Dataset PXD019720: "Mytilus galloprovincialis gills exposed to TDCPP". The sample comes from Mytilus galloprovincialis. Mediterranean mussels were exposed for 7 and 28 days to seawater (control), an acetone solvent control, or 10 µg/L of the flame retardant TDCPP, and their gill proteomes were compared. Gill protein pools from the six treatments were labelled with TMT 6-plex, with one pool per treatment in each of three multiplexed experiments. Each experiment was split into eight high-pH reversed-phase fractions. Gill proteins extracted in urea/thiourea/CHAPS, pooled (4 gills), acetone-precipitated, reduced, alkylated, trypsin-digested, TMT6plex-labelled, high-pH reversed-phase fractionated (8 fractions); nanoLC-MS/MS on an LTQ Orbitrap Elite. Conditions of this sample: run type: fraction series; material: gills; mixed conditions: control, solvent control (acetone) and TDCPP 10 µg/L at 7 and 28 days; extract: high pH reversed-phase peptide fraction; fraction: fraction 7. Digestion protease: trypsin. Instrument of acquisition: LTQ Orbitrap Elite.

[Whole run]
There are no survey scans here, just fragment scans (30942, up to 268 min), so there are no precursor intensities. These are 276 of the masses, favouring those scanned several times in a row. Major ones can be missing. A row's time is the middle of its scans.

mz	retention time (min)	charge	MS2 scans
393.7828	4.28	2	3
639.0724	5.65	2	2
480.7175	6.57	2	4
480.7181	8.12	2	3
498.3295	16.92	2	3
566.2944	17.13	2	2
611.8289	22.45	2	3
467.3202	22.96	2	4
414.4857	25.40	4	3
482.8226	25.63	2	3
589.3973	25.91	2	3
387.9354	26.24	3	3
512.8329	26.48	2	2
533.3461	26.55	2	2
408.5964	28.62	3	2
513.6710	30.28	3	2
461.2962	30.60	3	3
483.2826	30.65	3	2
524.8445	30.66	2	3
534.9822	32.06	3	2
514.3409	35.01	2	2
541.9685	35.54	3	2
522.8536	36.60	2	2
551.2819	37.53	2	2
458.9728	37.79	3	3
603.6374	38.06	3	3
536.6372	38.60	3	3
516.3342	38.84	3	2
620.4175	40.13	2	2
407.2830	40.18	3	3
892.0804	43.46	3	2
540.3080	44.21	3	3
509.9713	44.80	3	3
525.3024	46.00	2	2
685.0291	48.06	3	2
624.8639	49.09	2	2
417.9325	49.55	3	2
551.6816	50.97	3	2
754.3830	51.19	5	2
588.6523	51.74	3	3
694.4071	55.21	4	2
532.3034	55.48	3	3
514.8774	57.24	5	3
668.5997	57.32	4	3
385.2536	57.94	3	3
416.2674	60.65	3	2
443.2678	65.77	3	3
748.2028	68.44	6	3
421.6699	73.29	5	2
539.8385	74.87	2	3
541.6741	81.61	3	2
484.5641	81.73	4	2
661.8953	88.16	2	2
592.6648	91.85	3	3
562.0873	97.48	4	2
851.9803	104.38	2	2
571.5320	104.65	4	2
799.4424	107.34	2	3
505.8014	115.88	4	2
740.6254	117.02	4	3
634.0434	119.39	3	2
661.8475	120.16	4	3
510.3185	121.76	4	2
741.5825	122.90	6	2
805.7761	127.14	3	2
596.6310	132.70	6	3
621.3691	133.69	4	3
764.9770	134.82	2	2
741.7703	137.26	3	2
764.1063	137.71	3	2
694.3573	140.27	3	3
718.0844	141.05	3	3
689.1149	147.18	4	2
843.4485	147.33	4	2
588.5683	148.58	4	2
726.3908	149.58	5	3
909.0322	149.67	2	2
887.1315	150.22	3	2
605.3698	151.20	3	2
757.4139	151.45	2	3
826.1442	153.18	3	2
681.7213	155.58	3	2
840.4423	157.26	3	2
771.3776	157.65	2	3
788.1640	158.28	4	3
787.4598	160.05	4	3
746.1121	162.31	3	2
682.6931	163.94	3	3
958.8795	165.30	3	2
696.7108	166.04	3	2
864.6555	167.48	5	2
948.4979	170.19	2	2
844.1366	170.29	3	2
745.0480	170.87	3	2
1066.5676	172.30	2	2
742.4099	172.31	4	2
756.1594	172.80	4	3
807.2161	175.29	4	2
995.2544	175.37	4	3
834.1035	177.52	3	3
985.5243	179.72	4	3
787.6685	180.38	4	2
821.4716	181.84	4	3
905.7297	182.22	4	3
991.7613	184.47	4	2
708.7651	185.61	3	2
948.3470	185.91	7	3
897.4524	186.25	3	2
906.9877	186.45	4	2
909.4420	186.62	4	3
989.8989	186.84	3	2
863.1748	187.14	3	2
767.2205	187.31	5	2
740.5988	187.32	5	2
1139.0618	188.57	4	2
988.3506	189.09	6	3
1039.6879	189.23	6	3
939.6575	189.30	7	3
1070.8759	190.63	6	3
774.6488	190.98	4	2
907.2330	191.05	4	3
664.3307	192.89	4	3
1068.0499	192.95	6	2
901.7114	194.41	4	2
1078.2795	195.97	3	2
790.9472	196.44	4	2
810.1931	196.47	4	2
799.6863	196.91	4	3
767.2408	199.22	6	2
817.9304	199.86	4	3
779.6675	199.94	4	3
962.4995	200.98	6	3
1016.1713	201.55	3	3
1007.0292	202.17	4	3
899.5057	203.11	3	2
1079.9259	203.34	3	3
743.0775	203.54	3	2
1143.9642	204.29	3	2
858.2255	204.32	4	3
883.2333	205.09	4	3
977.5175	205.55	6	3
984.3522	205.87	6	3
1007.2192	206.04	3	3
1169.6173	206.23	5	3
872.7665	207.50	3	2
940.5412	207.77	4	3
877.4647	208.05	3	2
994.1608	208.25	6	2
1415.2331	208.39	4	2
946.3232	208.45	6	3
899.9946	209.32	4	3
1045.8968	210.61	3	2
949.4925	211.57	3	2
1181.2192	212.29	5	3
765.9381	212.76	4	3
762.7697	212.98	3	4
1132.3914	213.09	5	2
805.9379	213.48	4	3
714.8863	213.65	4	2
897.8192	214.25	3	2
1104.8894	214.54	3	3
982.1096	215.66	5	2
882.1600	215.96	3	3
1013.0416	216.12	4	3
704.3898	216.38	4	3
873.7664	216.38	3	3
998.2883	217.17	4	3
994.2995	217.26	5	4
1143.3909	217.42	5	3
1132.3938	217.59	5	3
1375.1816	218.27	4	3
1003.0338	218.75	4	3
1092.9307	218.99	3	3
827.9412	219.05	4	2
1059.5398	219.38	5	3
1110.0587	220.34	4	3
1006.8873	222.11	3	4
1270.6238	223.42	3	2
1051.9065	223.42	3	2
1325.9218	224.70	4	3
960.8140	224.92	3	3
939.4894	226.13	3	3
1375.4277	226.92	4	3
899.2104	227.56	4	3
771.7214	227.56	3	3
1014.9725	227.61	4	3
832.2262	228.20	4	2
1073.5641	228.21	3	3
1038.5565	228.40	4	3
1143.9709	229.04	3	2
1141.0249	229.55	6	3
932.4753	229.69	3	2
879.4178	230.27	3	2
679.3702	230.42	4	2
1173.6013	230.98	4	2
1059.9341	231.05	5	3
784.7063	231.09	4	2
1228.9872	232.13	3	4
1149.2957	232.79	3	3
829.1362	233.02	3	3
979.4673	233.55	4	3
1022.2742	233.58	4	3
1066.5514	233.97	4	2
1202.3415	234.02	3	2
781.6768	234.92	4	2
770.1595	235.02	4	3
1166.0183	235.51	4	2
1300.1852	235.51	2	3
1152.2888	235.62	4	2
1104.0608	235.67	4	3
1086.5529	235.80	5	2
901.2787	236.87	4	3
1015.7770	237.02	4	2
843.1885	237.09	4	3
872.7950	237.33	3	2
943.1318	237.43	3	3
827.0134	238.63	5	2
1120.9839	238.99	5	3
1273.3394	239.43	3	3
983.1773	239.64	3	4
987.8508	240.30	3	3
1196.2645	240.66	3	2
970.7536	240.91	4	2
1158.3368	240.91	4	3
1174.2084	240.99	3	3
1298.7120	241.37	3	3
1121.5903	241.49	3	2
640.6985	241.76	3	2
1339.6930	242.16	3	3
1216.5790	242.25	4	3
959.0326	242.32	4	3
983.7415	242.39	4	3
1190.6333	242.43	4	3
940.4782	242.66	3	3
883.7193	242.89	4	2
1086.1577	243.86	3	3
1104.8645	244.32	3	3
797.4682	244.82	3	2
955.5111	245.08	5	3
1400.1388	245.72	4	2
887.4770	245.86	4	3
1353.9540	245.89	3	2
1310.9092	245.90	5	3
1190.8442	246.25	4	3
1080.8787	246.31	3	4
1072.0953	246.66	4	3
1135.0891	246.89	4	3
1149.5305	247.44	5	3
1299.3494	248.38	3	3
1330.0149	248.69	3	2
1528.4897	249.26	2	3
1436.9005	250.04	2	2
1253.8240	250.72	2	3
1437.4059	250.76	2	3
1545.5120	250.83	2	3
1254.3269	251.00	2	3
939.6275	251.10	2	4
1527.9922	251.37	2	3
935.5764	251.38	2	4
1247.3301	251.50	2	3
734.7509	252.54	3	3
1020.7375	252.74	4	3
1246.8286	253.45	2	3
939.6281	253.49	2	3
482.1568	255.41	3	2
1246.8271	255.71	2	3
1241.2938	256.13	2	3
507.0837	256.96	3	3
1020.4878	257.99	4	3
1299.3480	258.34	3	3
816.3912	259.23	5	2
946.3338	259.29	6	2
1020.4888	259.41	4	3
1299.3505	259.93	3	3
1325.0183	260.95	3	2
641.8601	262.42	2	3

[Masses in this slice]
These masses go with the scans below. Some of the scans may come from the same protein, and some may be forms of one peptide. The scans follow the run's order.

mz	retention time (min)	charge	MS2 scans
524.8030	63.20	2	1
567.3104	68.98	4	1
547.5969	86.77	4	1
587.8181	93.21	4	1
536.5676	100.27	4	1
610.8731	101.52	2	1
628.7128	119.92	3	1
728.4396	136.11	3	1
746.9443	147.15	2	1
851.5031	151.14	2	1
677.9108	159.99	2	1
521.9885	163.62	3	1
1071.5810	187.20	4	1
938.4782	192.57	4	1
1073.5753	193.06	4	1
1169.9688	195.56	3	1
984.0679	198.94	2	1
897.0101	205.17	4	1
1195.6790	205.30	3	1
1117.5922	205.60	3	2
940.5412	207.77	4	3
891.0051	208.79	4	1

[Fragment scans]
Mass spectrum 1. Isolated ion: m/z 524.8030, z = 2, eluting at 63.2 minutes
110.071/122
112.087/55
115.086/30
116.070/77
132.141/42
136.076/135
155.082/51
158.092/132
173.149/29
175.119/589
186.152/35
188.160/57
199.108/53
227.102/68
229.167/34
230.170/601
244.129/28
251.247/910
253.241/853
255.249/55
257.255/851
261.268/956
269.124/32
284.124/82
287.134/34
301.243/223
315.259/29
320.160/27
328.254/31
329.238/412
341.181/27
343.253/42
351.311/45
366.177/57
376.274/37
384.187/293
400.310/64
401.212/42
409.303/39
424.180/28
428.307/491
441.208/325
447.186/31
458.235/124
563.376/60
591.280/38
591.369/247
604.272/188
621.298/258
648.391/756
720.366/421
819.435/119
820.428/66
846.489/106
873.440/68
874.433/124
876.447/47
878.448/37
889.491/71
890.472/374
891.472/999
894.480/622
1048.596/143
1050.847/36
Matches:
1. [+229.1629]-VVYGPER	confident
Assigned peaks: {"imm. R-NH3": 112.087, "imm. Y": 136.076, "y1-NH3": 158.092, "y1": 175.119, "whole tag": 230.170, "int. GPE": 284.124, "y2-NH3": 287.134, "a1": 301.243, "int. VYG": 320.160, "b1": 329.238, "y3-NH3": 384.187, "a2": 400.310, "y3": 401.212, "b2": 428.307, "y4-NH3": 441.208, "int. YGPE": 447.186, "y4": 458.235, "a3": 563.376, "b3": 591.369, "y5-NH3": 604.272, "y5": 621.298, "b4": 648.391, "y6": 720.366, "parent": 1048.596}

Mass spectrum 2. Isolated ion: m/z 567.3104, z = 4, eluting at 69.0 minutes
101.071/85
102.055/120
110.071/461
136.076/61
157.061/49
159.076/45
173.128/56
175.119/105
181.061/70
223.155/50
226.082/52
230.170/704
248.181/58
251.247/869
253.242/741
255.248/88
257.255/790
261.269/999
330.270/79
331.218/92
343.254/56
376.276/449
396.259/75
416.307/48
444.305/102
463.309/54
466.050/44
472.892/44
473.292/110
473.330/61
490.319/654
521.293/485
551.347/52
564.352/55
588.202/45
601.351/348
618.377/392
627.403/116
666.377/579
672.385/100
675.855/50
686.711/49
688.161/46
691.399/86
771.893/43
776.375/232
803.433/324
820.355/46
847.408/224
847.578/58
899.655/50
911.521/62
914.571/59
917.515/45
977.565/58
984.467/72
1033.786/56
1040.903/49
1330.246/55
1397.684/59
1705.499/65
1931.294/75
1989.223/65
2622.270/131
Matches:
1. [+229.1629]-LAHDHILSAESSSAQNK[+229.1629]	confident
Assigned peaks: {"imm. Q": 101.071, "imm. E": 102.055, "imm. H": 110.071, "whole tag": 230.170, "b1": 343.254, "y1": 376.276, "y2-NH3": 473.292, "y2": 490.319, "b3": 551.347, "y3-NH3": 601.351, "y3": 618.377, "b4": 666.377, "y4-NH3": 672.385, "y11++": 675.855, "b5": 803.433}

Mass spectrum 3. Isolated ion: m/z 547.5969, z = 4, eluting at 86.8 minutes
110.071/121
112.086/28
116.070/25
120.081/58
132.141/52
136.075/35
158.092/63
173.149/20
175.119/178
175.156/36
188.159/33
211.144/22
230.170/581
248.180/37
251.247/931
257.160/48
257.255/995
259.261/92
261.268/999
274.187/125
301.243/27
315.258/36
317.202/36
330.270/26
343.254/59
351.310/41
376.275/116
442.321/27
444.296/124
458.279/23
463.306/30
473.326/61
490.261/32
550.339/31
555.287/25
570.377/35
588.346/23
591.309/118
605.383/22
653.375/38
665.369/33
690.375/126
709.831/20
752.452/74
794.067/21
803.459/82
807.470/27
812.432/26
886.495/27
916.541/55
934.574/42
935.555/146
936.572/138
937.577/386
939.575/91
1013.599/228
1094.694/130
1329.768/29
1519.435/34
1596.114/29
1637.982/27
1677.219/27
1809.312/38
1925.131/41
Matches:
1. [+229.1629]-K[+229.1629]TEK[+229.1629]PLLVTSEVR	probable
Assigned peaks: {"imm. R-NH3": 112.086, "y1-NH3": 158.092, "y1": 175.119, "whole tag": 230.170, "y2-NH3": 257.160, "y2": 274.187, "y4": 490.261, "y5": 591.309, "y6": 690.375, "y7": 803.459, "y8": 916.541, "y9": 1013.599}

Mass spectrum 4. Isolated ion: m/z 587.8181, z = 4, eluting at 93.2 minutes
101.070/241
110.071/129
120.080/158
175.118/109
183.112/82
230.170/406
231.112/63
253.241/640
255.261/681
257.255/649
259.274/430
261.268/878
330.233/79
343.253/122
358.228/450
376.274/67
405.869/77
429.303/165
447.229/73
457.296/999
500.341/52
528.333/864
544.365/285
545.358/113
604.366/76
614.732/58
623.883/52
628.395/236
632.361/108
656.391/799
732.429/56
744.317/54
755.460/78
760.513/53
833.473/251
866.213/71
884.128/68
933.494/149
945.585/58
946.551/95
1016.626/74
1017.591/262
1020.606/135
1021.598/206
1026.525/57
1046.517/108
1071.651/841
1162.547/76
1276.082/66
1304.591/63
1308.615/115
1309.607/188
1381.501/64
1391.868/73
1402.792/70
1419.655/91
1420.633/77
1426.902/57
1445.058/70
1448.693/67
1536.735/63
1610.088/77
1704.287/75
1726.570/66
Matches:
1. [+229.1629]-GAVAQVQFDDFHK[+229.1629]NSAR	probable
Assigned peaks: {"imm. Q": 101.070, "imm. H": 110.071, "imm. F": 120.080, "y1": 175.118, "whole tag": 230.170, "a2": 330.233, "b2": 358.228, "a3": 429.303, "y4": 447.229, "b3": 457.296, "a4": 500.341, "b4": 528.333, "a5": 628.395, "b5": 656.391, "b6": 755.460}

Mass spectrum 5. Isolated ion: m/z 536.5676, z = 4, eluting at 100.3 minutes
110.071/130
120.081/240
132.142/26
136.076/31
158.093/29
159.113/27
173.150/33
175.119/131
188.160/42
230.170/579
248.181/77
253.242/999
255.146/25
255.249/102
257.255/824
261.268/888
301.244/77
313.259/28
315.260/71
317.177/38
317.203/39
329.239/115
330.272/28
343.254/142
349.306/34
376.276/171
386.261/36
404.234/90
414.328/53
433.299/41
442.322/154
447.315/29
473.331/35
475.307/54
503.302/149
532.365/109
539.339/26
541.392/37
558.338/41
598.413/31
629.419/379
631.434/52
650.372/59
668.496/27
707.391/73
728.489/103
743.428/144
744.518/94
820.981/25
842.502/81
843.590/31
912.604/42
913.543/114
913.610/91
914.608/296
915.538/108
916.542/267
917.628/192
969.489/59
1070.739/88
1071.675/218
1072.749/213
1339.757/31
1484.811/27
Matches:
1. [+229.1629]-SSVFGFDEK[+229.1629]GK[+229.1629]VR	probable
Assigned peaks: {"imm. F": 120.081, "y1-NH3": 158.093, "y1": 175.119, "whole tag": 230.170, "b1": 317.203, "b2": 404.234, "a3": 475.307, "b3": 503.302, "b4": 650.372, "b5": 707.391, "y10++": 820.981, "b7": 969.489}

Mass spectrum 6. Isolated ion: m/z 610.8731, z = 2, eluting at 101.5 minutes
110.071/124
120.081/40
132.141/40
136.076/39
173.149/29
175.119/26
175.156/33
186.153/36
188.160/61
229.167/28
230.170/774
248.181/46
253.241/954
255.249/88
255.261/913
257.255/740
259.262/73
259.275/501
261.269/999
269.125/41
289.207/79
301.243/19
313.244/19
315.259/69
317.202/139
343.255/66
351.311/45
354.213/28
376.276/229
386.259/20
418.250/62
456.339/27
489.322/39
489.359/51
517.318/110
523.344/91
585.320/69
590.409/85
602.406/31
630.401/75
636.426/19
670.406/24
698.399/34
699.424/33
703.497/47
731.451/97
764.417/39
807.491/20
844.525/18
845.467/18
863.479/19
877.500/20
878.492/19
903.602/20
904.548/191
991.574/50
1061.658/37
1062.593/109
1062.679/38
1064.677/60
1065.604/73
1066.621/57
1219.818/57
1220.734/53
Matches:
1. [+229.1629]-SPGNIFK[+229.1629]	probable
Assigned peaks: {"imm. F": 120.081, "whole tag": 230.170, "a1": 289.207, "b1": 317.202, "y1": 376.276, "a2": 386.259, "y2": 523.344, "b4": 585.320, "y3": 636.426, "a5": 670.406, "b5": 698.399, "y5": 807.491, "b6": 845.467, "y6": 904.548, "parent": 1220.734}

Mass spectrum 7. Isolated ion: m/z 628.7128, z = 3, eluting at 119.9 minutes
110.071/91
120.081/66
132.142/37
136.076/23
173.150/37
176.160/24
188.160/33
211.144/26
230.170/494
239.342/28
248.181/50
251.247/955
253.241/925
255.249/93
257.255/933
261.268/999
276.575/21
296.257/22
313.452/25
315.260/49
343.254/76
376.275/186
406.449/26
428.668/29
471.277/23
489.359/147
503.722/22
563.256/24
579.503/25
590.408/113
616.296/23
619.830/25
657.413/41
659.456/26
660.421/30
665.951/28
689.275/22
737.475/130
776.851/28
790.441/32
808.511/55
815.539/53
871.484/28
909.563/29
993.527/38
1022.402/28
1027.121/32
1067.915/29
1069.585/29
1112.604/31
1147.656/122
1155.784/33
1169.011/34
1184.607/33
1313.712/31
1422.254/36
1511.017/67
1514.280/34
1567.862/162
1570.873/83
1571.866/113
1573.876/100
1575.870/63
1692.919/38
Matches:
1. [+229.1629]-LK[+229.1629]DC[+57.0215]TAFTLK[+229.1629]	probable
Assigned peaks: {"imm. F": 120.081, "whole tag": 230.170, "a1": 315.260, "b1": 343.254, "y1": 376.275, "y2": 489.359, "y3": 590.408, "y4": 737.475, "y5": 808.511, "b3": 815.539, "y6": 909.563, "y7": 1069.585, "b6": 1147.656, "y8": 1184.607}

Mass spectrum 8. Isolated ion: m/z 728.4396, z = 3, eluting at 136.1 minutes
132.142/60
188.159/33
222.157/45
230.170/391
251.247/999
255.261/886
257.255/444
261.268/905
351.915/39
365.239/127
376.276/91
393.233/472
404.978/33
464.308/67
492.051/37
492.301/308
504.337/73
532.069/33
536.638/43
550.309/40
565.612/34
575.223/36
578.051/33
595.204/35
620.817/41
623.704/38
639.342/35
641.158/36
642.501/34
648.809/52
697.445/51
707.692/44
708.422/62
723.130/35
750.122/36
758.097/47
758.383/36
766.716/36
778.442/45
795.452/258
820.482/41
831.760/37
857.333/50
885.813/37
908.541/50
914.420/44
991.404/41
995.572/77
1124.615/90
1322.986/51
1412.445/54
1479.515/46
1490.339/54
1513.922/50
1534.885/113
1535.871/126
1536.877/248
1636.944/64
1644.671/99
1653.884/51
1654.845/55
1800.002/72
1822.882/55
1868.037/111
Matches:
1. [+229.1629]-YVPLK[+229.1629]ESISGFQK[+229.1629]	confident
Assigned peaks: {"whole tag": 230.170, "a1": 365.239, "y1": 376.276, "b1": 393.233, "a2": 464.308, "b2": 492.301, "y2": 504.337, "int. PLK[+229.1629]E": 697.445, "y4": 708.422, "y5": 795.452, "y6": 908.541, "y7": 995.572, "y8": 1124.615}

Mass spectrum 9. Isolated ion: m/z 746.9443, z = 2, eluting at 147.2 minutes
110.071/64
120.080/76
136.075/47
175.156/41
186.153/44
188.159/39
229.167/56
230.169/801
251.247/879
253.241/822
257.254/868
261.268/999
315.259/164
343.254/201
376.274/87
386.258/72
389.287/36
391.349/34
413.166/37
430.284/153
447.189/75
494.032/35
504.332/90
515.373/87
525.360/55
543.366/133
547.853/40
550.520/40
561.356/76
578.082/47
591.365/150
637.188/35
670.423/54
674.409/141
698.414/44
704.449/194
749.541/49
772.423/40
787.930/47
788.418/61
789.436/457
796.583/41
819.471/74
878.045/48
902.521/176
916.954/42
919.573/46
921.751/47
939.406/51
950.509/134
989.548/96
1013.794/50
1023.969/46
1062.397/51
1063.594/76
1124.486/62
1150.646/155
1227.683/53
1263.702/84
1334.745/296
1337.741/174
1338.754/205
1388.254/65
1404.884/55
Matches:
1. [+229.1629]-ISLMDISQK[+229.1629]	confident
Assigned peaks: {"whole tag": 230.169, "a1": 315.259, "b1": 343.254, "y1": 376.274, "b2": 430.284, "int. SLMD": 447.189, "y2": 504.332, "a3": 515.373, "b3-H2O": 525.360, "b3": 543.366, "y3": 591.365, "b4": 674.409, "y4": 704.449, "b5": 789.436, "y5": 819.471, "b6": 902.521, "y6": 950.509, "b7": 989.548, "y7": 1063.594}

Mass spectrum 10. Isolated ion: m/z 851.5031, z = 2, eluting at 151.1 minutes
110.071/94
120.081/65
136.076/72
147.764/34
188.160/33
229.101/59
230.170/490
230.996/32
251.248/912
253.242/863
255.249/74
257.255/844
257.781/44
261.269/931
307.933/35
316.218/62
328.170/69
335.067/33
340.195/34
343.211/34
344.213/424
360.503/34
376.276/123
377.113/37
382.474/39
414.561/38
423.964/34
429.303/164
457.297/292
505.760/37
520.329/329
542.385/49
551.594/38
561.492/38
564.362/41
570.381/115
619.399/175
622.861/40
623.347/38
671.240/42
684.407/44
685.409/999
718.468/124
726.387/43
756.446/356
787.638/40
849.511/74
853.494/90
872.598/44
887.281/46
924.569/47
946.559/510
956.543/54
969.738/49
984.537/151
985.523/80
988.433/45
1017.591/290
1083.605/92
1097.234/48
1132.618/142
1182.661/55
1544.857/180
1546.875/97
Matches:
1. [+229.1629]-NLLDAPMVVGSK[+229.1629]	confident
Assigned peaks: {"int. PM": 229.101, "whole tag": 230.170, "a1": 316.218, "int. PMV": 328.170, "b1": 344.213, "y1": 376.276, "a2": 429.303, "b2": 457.297, "y3": 520.329, "a3": 542.385, "b3": 570.381, "y4": 619.399, "b4": 685.409, "y5": 718.468, "b5": 756.446, "y6": 849.511, "b6": 853.494, "y7": 946.559, "a7": 956.543, "b7": 984.537, "y8": 1017.591, "b8": 1083.605, "y9": 1132.618, "b9": 1182.661}

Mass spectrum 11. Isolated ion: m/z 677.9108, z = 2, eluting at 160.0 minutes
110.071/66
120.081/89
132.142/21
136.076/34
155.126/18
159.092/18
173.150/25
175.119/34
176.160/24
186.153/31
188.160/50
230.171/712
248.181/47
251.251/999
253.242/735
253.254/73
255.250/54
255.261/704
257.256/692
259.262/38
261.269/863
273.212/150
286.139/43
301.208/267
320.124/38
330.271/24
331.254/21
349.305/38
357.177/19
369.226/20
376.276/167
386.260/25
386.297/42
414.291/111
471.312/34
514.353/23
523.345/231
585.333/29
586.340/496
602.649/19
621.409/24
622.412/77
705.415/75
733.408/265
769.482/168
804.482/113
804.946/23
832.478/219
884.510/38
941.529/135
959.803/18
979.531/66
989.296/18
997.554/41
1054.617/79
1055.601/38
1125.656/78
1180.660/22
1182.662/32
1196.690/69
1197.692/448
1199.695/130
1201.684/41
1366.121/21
Matches:
1. [+229.1629]-ALGDFVFK[+229.1629]	confident
Assigned peaks: {"imm. F": 120.081, "whole tag": 230.171, "a1": 273.212, "int. LGD": 286.139, "b1": 301.208, "int. GDF": 320.124, "y1": 376.276, "a2": 386.297, "b2": 414.291, "b3": 471.312, "y2": 523.345, "b4": 586.340, "y3": 622.412, "a5": 705.415, "b5": 733.408, "y4": 769.482, "a6": 804.482, "b6": 832.478, "y5": 884.510, "y6": 941.529, "y7": 1054.617}

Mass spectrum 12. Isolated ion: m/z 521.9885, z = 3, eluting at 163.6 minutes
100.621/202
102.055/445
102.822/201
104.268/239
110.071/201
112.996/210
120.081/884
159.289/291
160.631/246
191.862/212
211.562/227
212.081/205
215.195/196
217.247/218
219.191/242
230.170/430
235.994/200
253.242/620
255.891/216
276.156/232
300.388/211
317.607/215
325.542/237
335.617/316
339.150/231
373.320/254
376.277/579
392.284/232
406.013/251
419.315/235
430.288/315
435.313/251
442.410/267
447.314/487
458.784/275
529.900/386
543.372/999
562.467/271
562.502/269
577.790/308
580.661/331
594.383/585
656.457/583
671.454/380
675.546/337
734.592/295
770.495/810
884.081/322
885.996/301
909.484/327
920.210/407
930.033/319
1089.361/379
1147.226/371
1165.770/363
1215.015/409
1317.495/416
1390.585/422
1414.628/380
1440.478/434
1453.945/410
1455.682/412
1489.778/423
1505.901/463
Matches:
1. [+229.1629]-ISIINEAFAK[+229.1629]	confident
Assigned peaks: {"imm. E": 102.055, "imm. F": 120.081, "whole tag": 230.170, "y1": 376.277, "b2": 430.288, "y2": 447.314, "b3": 543.372, "y3": 594.383, "b4": 656.457, "b5": 770.495}

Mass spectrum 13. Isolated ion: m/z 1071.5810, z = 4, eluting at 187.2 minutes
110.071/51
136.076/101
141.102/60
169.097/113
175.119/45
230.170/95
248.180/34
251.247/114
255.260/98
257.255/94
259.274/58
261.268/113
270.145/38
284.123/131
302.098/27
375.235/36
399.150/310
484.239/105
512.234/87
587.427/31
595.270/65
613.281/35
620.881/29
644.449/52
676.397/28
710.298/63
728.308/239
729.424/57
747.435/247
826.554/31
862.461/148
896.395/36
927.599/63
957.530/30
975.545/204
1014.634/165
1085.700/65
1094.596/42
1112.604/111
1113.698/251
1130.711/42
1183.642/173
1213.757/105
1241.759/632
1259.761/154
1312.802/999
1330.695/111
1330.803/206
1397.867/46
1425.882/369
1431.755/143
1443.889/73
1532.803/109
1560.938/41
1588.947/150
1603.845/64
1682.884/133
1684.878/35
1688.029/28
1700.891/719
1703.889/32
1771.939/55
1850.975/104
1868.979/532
Matches: not identified

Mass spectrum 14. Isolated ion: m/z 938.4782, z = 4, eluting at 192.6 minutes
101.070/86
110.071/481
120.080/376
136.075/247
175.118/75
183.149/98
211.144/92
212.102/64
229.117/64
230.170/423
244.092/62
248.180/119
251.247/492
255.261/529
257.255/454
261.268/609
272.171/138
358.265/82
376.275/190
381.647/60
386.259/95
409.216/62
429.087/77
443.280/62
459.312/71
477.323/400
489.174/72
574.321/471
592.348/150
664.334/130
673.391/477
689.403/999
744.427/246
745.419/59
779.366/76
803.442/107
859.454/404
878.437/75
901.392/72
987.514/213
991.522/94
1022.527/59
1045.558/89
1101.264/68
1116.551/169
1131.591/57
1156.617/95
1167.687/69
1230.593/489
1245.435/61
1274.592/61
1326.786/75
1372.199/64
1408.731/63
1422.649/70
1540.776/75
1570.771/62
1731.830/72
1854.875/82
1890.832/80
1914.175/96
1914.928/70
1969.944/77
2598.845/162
Matches:
1. [+229.1629]-GVGMVADQENPLVMNVLHASSTAYSFNPDTK[+229.1629]	probable
Assigned peaks: {"imm. Q": 101.070, "imm. H": 110.071, "imm. F": 120.080, "imm. Y": 136.075, "int. PL-CO": 183.149, "int. PL": 211.144, "int. NP": 212.102, "whole tag": 230.170, "int. DQ": 244.092, "a2": 358.265, "y1": 376.275, "b2": 386.259, "int. LHAS": 409.216, "b3": 443.280, "y2-H2O": 459.312, "y2": 477.323, "b4": 574.321, "y3": 592.348, "b5": 673.391, "y4": 689.403, "b6": 744.427, "y5": 803.442, "b7": 859.454, "b8": 987.514, "b9": 1116.551, "b10": 1230.593}

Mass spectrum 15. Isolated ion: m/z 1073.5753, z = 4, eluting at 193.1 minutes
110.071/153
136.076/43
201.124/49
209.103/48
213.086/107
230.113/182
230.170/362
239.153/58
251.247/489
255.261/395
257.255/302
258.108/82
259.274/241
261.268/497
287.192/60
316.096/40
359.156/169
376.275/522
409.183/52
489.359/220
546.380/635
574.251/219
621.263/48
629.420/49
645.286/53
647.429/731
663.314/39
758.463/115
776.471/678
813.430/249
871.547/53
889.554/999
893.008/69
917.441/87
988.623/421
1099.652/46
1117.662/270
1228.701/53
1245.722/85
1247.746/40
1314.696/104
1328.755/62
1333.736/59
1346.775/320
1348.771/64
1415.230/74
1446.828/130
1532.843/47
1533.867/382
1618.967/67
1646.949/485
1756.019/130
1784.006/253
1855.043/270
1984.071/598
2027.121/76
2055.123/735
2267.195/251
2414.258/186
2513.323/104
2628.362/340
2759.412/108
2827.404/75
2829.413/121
Matches:
1. [+229.1629]-GPVNTDK[+229.1629]YLSIHAEAPDFVDMSVTQEVLETGIK[+229.1629]	confident
Assigned peaks: {"imm. H": 110.071, "imm. Y": 136.076, "int. LS": 201.124, "int. HA": 209.103, "int. PD": 213.086, "int. TQ": 230.113, "whole tag": 230.170, "int. QE": 258.108, "b1": 287.192, "int. TQE": 359.156, "y1": 376.275, "int. HAEA": 409.183, "y2": 489.359, "y3": 546.380, "int. PDFVD": 574.251, "y4-H2O": 629.420, "y4": 647.429, "y5-H2O": 758.463, "y5": 776.471, "b6": 813.430, "y6-H2O": 871.547, "y6": 889.554, "y7": 988.623, "y8-H2O": 1099.652, "y8": 1117.662, "y9-NH3": 1228.701, "y9": 1245.722, "b20++": 1314.696, "y10-H2O": 1328.755, "b8": 1333.736, "y10": 1346.775, "b9": 1446.828, "b10": 1533.867, "b11": 1646.949, "a12": 1756.019, "b12": 1784.006, "b13": 1855.043, "b14": 1984.071, "a15": 2027.121, "b15": 2055.123, "b17": 2267.195, "b18": 2414.258, "b19": 2513.323, "b20": 2628.362, "b21": 2759.412, "b22-NH3": 2829.413}

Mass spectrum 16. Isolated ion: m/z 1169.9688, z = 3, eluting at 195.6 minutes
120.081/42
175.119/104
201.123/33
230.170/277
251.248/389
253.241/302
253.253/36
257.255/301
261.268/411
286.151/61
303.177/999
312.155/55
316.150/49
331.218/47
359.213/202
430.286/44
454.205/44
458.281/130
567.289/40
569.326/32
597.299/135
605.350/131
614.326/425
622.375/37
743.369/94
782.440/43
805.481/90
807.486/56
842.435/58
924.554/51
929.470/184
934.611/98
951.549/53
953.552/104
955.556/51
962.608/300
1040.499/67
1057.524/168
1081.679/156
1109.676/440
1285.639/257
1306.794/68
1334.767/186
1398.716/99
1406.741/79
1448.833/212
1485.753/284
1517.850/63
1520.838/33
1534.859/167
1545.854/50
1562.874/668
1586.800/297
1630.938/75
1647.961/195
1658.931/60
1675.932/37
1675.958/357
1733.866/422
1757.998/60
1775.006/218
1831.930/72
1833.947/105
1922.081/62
Matches:
1. [+229.1629]-EVFK[+229.1629]FPQNNLVFTSIDIQSVEPVDQR	confident
Assigned peaks: {"imm. F": 120.081, "y1": 175.119, "int. SI": 201.123, "whole tag": 230.170, "y2-NH3": 286.151, "y2": 303.177, "int. PVD": 312.155, "int. SID": 316.150, "a1": 331.218, "b1": 359.213, "a2": 430.286, "int. PQNN": 454.205, "b2": 458.281, "int. PQNNL": 567.289, "y5-NH3": 597.299, "b3": 605.350, "y5": 614.326, "y6": 743.369, "y7": 842.435, "y8": 929.470, "a4": 934.611, "b4": 962.608, "y9-NH3": 1040.499, "y9": 1057.524, "a5": 1081.679, "b5": 1109.676, "y11": 1285.639, "y12": 1398.716, "b8": 1448.833, "y13": 1485.753, "b23++": 1545.854, "b9": 1562.874, "y14": 1586.800, "a10": 1647.961, "b10-NH3": 1658.931, "b10": 1675.958, "y15": 1733.866, "b11-NH3": 1757.998, "b12": 1922.081}

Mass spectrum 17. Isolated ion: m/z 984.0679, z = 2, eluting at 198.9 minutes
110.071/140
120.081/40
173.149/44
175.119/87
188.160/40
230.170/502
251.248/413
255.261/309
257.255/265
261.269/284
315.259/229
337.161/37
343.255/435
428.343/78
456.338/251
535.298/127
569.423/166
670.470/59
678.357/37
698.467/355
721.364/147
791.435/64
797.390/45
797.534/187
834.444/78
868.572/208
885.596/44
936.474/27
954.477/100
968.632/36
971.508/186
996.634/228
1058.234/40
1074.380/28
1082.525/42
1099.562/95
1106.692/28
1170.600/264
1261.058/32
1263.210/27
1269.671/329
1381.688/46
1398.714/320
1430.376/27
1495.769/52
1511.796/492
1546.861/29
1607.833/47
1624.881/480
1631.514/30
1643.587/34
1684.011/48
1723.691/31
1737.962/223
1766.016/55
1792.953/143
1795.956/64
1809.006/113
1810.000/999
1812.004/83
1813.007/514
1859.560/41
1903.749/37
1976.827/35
Matches:
1. [+229.1629]-LILEVAQHLGENFVR	confident
Assigned peaks: {"imm. H": 110.071, "imm. F": 120.081, "y1": 175.119, "whole tag": 230.170, "a1": 315.259, "int. AQH": 337.161, "b1": 343.255, "a2": 428.343, "b2": 456.338, "y4": 535.298, "b3": 569.423, "a4": 670.470, "b4": 698.467, "y6": 721.364, "b5": 797.534, "y7": 834.444, "b6": 868.572, "y8-NH3": 954.477, "a7": 968.632, "y8": 971.508, "b7": 996.634, "y9": 1099.562, "y10": 1170.600, "y11": 1269.671, "y12-NH3": 1381.688, "y12": 1398.714, "y13": 1511.796, "y14": 1624.881}

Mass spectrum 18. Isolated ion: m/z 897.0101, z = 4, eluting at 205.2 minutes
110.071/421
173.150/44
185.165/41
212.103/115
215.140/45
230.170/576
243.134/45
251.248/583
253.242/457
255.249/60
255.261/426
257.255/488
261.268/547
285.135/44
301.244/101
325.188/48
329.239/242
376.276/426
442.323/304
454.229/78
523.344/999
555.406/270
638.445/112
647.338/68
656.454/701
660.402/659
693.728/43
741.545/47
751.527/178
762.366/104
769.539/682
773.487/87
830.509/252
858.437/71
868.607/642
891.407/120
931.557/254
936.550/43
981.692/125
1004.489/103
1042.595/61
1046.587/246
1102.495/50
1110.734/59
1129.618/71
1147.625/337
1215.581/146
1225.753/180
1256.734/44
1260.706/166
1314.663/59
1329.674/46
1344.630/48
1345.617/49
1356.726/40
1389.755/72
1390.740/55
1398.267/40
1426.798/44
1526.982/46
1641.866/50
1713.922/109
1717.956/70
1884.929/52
Matches:
1. [+229.1629]-VLLTIVLEDC[+57.0215]K[+229.1629]EPNIEITDTGLHFK[+229.1629]	confident
Assigned peaks: {"imm. H": 110.071, "int. PN": 212.103, "int. LT": 215.140, "whole tag": 230.170, "int. LE": 243.134, "int. HF": 285.135, "a1": 301.244, "int. PNI": 325.188, "b1": 329.239, "y1": 376.276, "b2": 442.323, "int. EPNI": 454.229, "y2": 523.344, "b3": 555.406, "b4-H2O": 638.445, "int. C[+57.0215]K[+229.1629]E": 647.338, "b4": 656.454, "y3": 660.402, "a5": 741.545, "b5-H2O": 751.527, "int. EDC[+57.0215]K[+229.1629]": 762.366, "b5": 769.539, "y4": 773.487, "y5": 830.509, "b6": 868.607, "y6": 931.557, "b12++": 936.550, "b7": 981.692, "y7": 1046.587, "b8": 1110.734, "y8-H2O": 1129.618, "y8": 1147.625, "b9": 1225.753, "y9": 1260.706, "y10": 1389.755, "b21-NH3++": 1398.267}

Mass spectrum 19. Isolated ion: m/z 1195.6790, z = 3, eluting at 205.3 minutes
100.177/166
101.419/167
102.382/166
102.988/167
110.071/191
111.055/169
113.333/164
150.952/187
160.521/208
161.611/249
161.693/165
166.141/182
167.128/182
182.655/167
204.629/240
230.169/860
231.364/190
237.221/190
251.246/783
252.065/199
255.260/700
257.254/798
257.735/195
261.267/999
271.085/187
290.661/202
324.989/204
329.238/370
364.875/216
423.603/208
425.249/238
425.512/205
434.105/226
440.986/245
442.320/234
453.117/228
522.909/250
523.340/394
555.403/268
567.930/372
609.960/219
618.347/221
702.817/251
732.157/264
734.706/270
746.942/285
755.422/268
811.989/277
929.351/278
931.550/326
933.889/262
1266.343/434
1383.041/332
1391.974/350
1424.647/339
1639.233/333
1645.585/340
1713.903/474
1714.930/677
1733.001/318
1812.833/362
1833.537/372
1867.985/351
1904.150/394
The same neutral mass as scan 18, at another charge and at about the same time. Shared peaks include that scan's b1, b2, b3, y2 and y6.
Matches:
1. [+229.1629]-VLLTIVLEDC[+57.0215]K[+229.1629]EPNIEITDTGLHFK[+229.1629]	possible
Assigned peaks: {"imm. H": 110.071, "whole tag": 230.169, "b1": 329.238, "b2": 442.320, "y2": 523.340, "b3": 555.403, "y6": 931.550}

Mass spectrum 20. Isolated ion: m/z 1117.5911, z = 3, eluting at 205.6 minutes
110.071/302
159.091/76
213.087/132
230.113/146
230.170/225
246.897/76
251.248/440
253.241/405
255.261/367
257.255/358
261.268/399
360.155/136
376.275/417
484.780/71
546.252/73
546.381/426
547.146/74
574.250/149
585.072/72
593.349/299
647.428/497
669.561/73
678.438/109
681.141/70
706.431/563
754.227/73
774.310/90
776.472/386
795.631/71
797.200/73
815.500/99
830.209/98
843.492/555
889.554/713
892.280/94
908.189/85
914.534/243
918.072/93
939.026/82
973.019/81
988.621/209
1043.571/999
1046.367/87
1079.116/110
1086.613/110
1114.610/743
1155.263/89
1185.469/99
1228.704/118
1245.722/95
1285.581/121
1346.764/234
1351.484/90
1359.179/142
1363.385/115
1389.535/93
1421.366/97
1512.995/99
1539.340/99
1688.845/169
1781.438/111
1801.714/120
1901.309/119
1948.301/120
Against scan 15, the neutral mass is about 940.52 Da lighter. Shared peaks include scan 15's y1, y3, y4, y5, y6, y7, y9 and y10. Moved by the same mass: scan 15's b10 to 593.349 (b3 here), b11 to 706.431 (b4 here), b12 to 843.492 (b5 here), b13 to 914.534 (b6 here), b14 to 1043.571 (b7 here).
Matches:
1. [+229.1629]-YLSIHAEAPDFVDMSVTQEVLETGIK[+229.1629]	confident
Assigned peaks: {"imm. H": 110.071, "int. PD": 213.087, "int. TQ": 230.113, "whole tag": 230.170, "int. PDF": 360.155, "y1": 376.275, "y3": 546.381, "int. PDFVD": 574.250, "b3": 593.349, "y4": 647.428, "a4": 678.438, "b4": 706.431, "y5": 776.472, "a5": 815.500, "b5": 843.492, "y6": 889.554, "b6": 914.534, "y7": 988.621, "b7": 1043.571, "a8": 1086.613, "b8": 1114.610, "y9-NH3": 1228.704, "y9": 1245.722, "y10": 1346.764}

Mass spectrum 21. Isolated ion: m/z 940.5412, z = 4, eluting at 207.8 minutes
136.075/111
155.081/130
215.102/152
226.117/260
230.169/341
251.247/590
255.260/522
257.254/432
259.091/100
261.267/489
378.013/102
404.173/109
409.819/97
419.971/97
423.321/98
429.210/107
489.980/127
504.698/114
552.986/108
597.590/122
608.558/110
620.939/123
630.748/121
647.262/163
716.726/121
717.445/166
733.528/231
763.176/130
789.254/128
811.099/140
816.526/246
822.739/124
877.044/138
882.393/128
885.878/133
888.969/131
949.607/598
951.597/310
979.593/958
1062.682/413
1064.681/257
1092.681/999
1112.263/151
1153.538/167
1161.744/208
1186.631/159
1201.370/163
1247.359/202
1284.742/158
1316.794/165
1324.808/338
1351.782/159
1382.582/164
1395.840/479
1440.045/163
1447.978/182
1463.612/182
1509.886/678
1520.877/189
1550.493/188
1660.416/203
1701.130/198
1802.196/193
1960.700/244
Matches:
1. [+229.1629]-K[+229.1629]TGAYLPGAYEEVVDVVNAYVLTDK[+229.1629]K[+229.1629]	probable
Assigned peaks: {"imm. Y": 136.075, "int. PGA": 226.117, "whole tag": 230.169, "int. PGAYEE": 647.262, "y2": 733.528, "b4": 816.526, "y4": 949.607, "a5": 951.597, "b5": 979.593, "y5": 1062.682, "a6": 1064.681, "b6": 1092.681, "y6": 1161.744, "y7": 1324.808, "y8": 1395.840, "y9": 1509.886}

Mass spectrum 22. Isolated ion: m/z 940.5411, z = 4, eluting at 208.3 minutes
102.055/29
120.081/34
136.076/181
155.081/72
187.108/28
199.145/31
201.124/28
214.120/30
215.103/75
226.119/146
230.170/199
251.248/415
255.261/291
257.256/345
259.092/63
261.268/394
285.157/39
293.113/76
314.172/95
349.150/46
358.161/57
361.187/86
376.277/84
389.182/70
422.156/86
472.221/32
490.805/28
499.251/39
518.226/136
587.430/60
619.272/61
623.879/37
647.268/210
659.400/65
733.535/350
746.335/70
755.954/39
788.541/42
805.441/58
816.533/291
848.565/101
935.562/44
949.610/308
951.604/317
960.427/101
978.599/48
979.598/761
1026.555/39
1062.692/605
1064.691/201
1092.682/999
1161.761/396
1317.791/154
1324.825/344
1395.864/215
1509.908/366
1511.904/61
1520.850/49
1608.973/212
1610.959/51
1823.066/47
Same precursor as scan 21. The peaks in common include scan 21's b6, y2, y4, y5, y6, y7, y8 and y9.
Matches:
1. [+229.1629]-K[+229.1629]TGAYLPGAYEEVVDVVNAYVLTDK[+229.1629]K[+229.1629]	confident
Assigned peaks: {"imm. E": 102.055, "imm. Y": 136.076, "int. PG": 155.081, "int. VD-CO": 187.108, "int. VV": 199.145, "int. VN": 214.120, "int. VD": 215.103, "int. PGA": 226.119, "whole tag": 230.170, "int. EE": 259.092, "int. VNA": 285.157, "int. YE": 293.113, "int. VVD": 314.172, "int. NAY": 349.150, "int. EEV": 358.161, "y1": 376.277, "int. PGAY": 389.182, "int. YEE": 422.156, "int. PGAYE": 518.226, "b1": 587.430, "b8++": 623.879, "int. PGAYEE": 647.268, "b9++": 659.400, "y2": 733.535, "a4": 788.541, "b4": 816.533, "y3": 848.565, "y4": 949.610, "a5": 951.604, "b5": 979.598, "b15++": 1026.555, "y5": 1062.692, "a6": 1064.691, "b6": 1092.682, "y6": 1161.761, "b9": 1317.791, "y7": 1324.825, "y8": 1395.864, "y9": 1509.908, "y10": 1608.973, "y12": 1823.066}

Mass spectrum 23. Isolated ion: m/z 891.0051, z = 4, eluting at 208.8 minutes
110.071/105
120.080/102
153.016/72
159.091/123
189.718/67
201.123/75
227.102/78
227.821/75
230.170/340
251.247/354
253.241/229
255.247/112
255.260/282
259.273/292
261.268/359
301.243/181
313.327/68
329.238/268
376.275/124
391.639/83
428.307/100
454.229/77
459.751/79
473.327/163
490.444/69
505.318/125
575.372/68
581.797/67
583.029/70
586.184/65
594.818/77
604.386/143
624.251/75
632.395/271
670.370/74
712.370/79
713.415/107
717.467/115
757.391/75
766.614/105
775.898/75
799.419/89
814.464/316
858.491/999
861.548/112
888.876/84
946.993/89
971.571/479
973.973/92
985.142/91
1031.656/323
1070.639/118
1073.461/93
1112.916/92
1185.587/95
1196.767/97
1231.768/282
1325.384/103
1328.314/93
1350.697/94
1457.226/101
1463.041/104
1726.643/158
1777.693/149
Matches:
1. [+229.1629]-VVFGPELVMLGPDEQFTQLSLSGGK[+229.1629]PK[+229.1629]	probable
Assigned peaks: {"imm. F": 120.080, "whole tag": 230.170, "a1": 301.243, "b1": 329.238, "y1": 376.275, "b2": 428.307, "y2": 473.327, "b3": 575.372, "b4": 632.395, "b6": 858.491, "b7": 971.571, "y6": 1031.656, "b8": 1070.639, "y8": 1231.768}

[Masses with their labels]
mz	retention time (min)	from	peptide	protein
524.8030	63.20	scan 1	[+229.1629]-VVYGPER	Major vault protein (A0A8B6C847)
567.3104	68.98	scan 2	[+229.1629]-LAHDHILSAESSSAQNK[+229.1629]	Ras-related protein Rab-8A (A0A8B6CVN8)
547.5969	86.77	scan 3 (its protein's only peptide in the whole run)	[+229.1629]-K[+229.1629]TEK[+229.1629]PLLVTSEVR	Large subunit ribosomal protein L24 (A0A8B6G5A6) (rests on one peptide)
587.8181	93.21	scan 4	[+229.1629]-GAVAQVQFDDFHK[+229.1629]NSAR	Major vault protein (A0A8B6C847)
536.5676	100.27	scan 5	[+229.1629]-SSVFGFDEK[+229.1629]GK[+229.1629]VR	a variant or close relative of Major vault protein (A0A8B6C847)
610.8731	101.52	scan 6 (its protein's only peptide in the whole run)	[+229.1629]-SPGNIFK[+229.1629]	Uncharacterized protein (A0A8B6E3I5) (rests on one peptide)
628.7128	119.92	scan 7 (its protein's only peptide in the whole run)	[+229.1629]-LK[+229.1629]DC[+57.0215]TAFTLK[+229.1629]	3'-phosphoadenosine 5'-phosphosulfate synthase (A0A8B6E9E5) (rests on one peptide)
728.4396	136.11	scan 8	[+229.1629]-YVPLK[+229.1629]ESISGFQK[+229.1629]	ATP synthase subunit beta (A0A8B6H7T7)
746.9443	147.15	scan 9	[+229.1629]-ISLMDISQK[+229.1629]	26S proteasome regulatory subunit RPN3 (A0A8B6GHX0)
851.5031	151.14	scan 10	[+229.1629]-NLLDAPMVVGSK[+229.1629]	Dolichyl-diphosphooligosaccharide--protein glycosyltransferase 48 kDa subunit (A0A8B6EYM9)
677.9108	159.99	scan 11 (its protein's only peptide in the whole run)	[+229.1629]-ALGDFVFK[+229.1629]	protein-serine/threonine phosphatase (A0A8B6DY44) (rests on one peptide)
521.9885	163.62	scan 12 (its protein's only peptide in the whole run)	[+229.1629]-ISIINEAFAK[+229.1629]	EF-hand domain-containing protein (A0A8B6EM03) (rests on one peptide)
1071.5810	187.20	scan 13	unknown	-
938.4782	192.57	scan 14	[+229.1629]-GVGMVADQENPLVMNVLHASSTAYSFNPDTK[+229.1629]	Dolichyl-diphosphooligosaccharide--protein glycosyltransferase 48 kDa subunit (A0A8B6EYM9)
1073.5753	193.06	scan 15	[+229.1629]-GPVNTDK[+229.1629]YLSIHAEAPDFVDMSVTQEVLETGIK[+229.1629]	ATP synthase subunit beta (A0A8B6H7T7)
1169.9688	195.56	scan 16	[+229.1629]-EVFK[+229.1629]FPQNNLVFTSIDIQSVEPVDQR	Major vault protein (A0A8B6C847)
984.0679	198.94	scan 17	[+229.1629]-LILEVAQHLGENFVR	ATP synthase subunit beta (A0A8B6H7T7)
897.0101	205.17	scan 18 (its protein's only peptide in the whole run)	[+229.1629]-VLLTIVLEDC[+57.0215]K[+229.1629]EPNIEITDTGLHFK[+229.1629]	Cytosolic prostaglandin-E synthase (A0A8B6CE94) (rests on one peptide)
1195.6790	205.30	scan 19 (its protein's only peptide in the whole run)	[+229.1629]-VLLTIVLEDC[+57.0215]K[+229.1629]EPNIEITDTGLHFK[+229.1629] (uncertain)	Cytosolic prostaglandin-E synthase (A0A8B6CE94), if the peptide is right (rests on one peptide)
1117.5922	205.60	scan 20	[+229.1629]-YLSIHAEAPDFVDMSVTQEVLETGIK[+229.1629]	ATP synthase subunit beta (A0A8B6H7T7)
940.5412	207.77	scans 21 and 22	[+229.1629]-K[+229.1629]TGAYLPGAYEEVVDVVNAYVLTDK[+229.1629]K[+229.1629]	Major vault protein (A0A8B6C847)
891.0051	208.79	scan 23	[+229.1629]-VVFGPELVMLGPDEQFTQLSLSGGK[+229.1629]PK[+229.1629]	Major vault protein (A0A8B6C847)

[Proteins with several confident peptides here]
- Scans 1, 4, 5, 16, 21, 22 and 23: 6 peptides of Major vault protein (MGAL_10B062589, A0A8B6C847) or of its close relatives.
- Scans 8, 15, 17 and 20: 4 peptides of ATP synthase subunit beta (MGAL_10B034457, A0A8B6H7T7). These scans cover residues 121-135, 182-214 and 507-519 of its 554 residues.
- Scans 10 and 14: 2 peptides of Dolichyl-diphosphooligosaccharide--protein glycosyltransferase 48 kDa subunit (MGAL_10B064846, A0A8B6EYM9). These scans cover residues 159-170 and 179-209 of its 447 residues.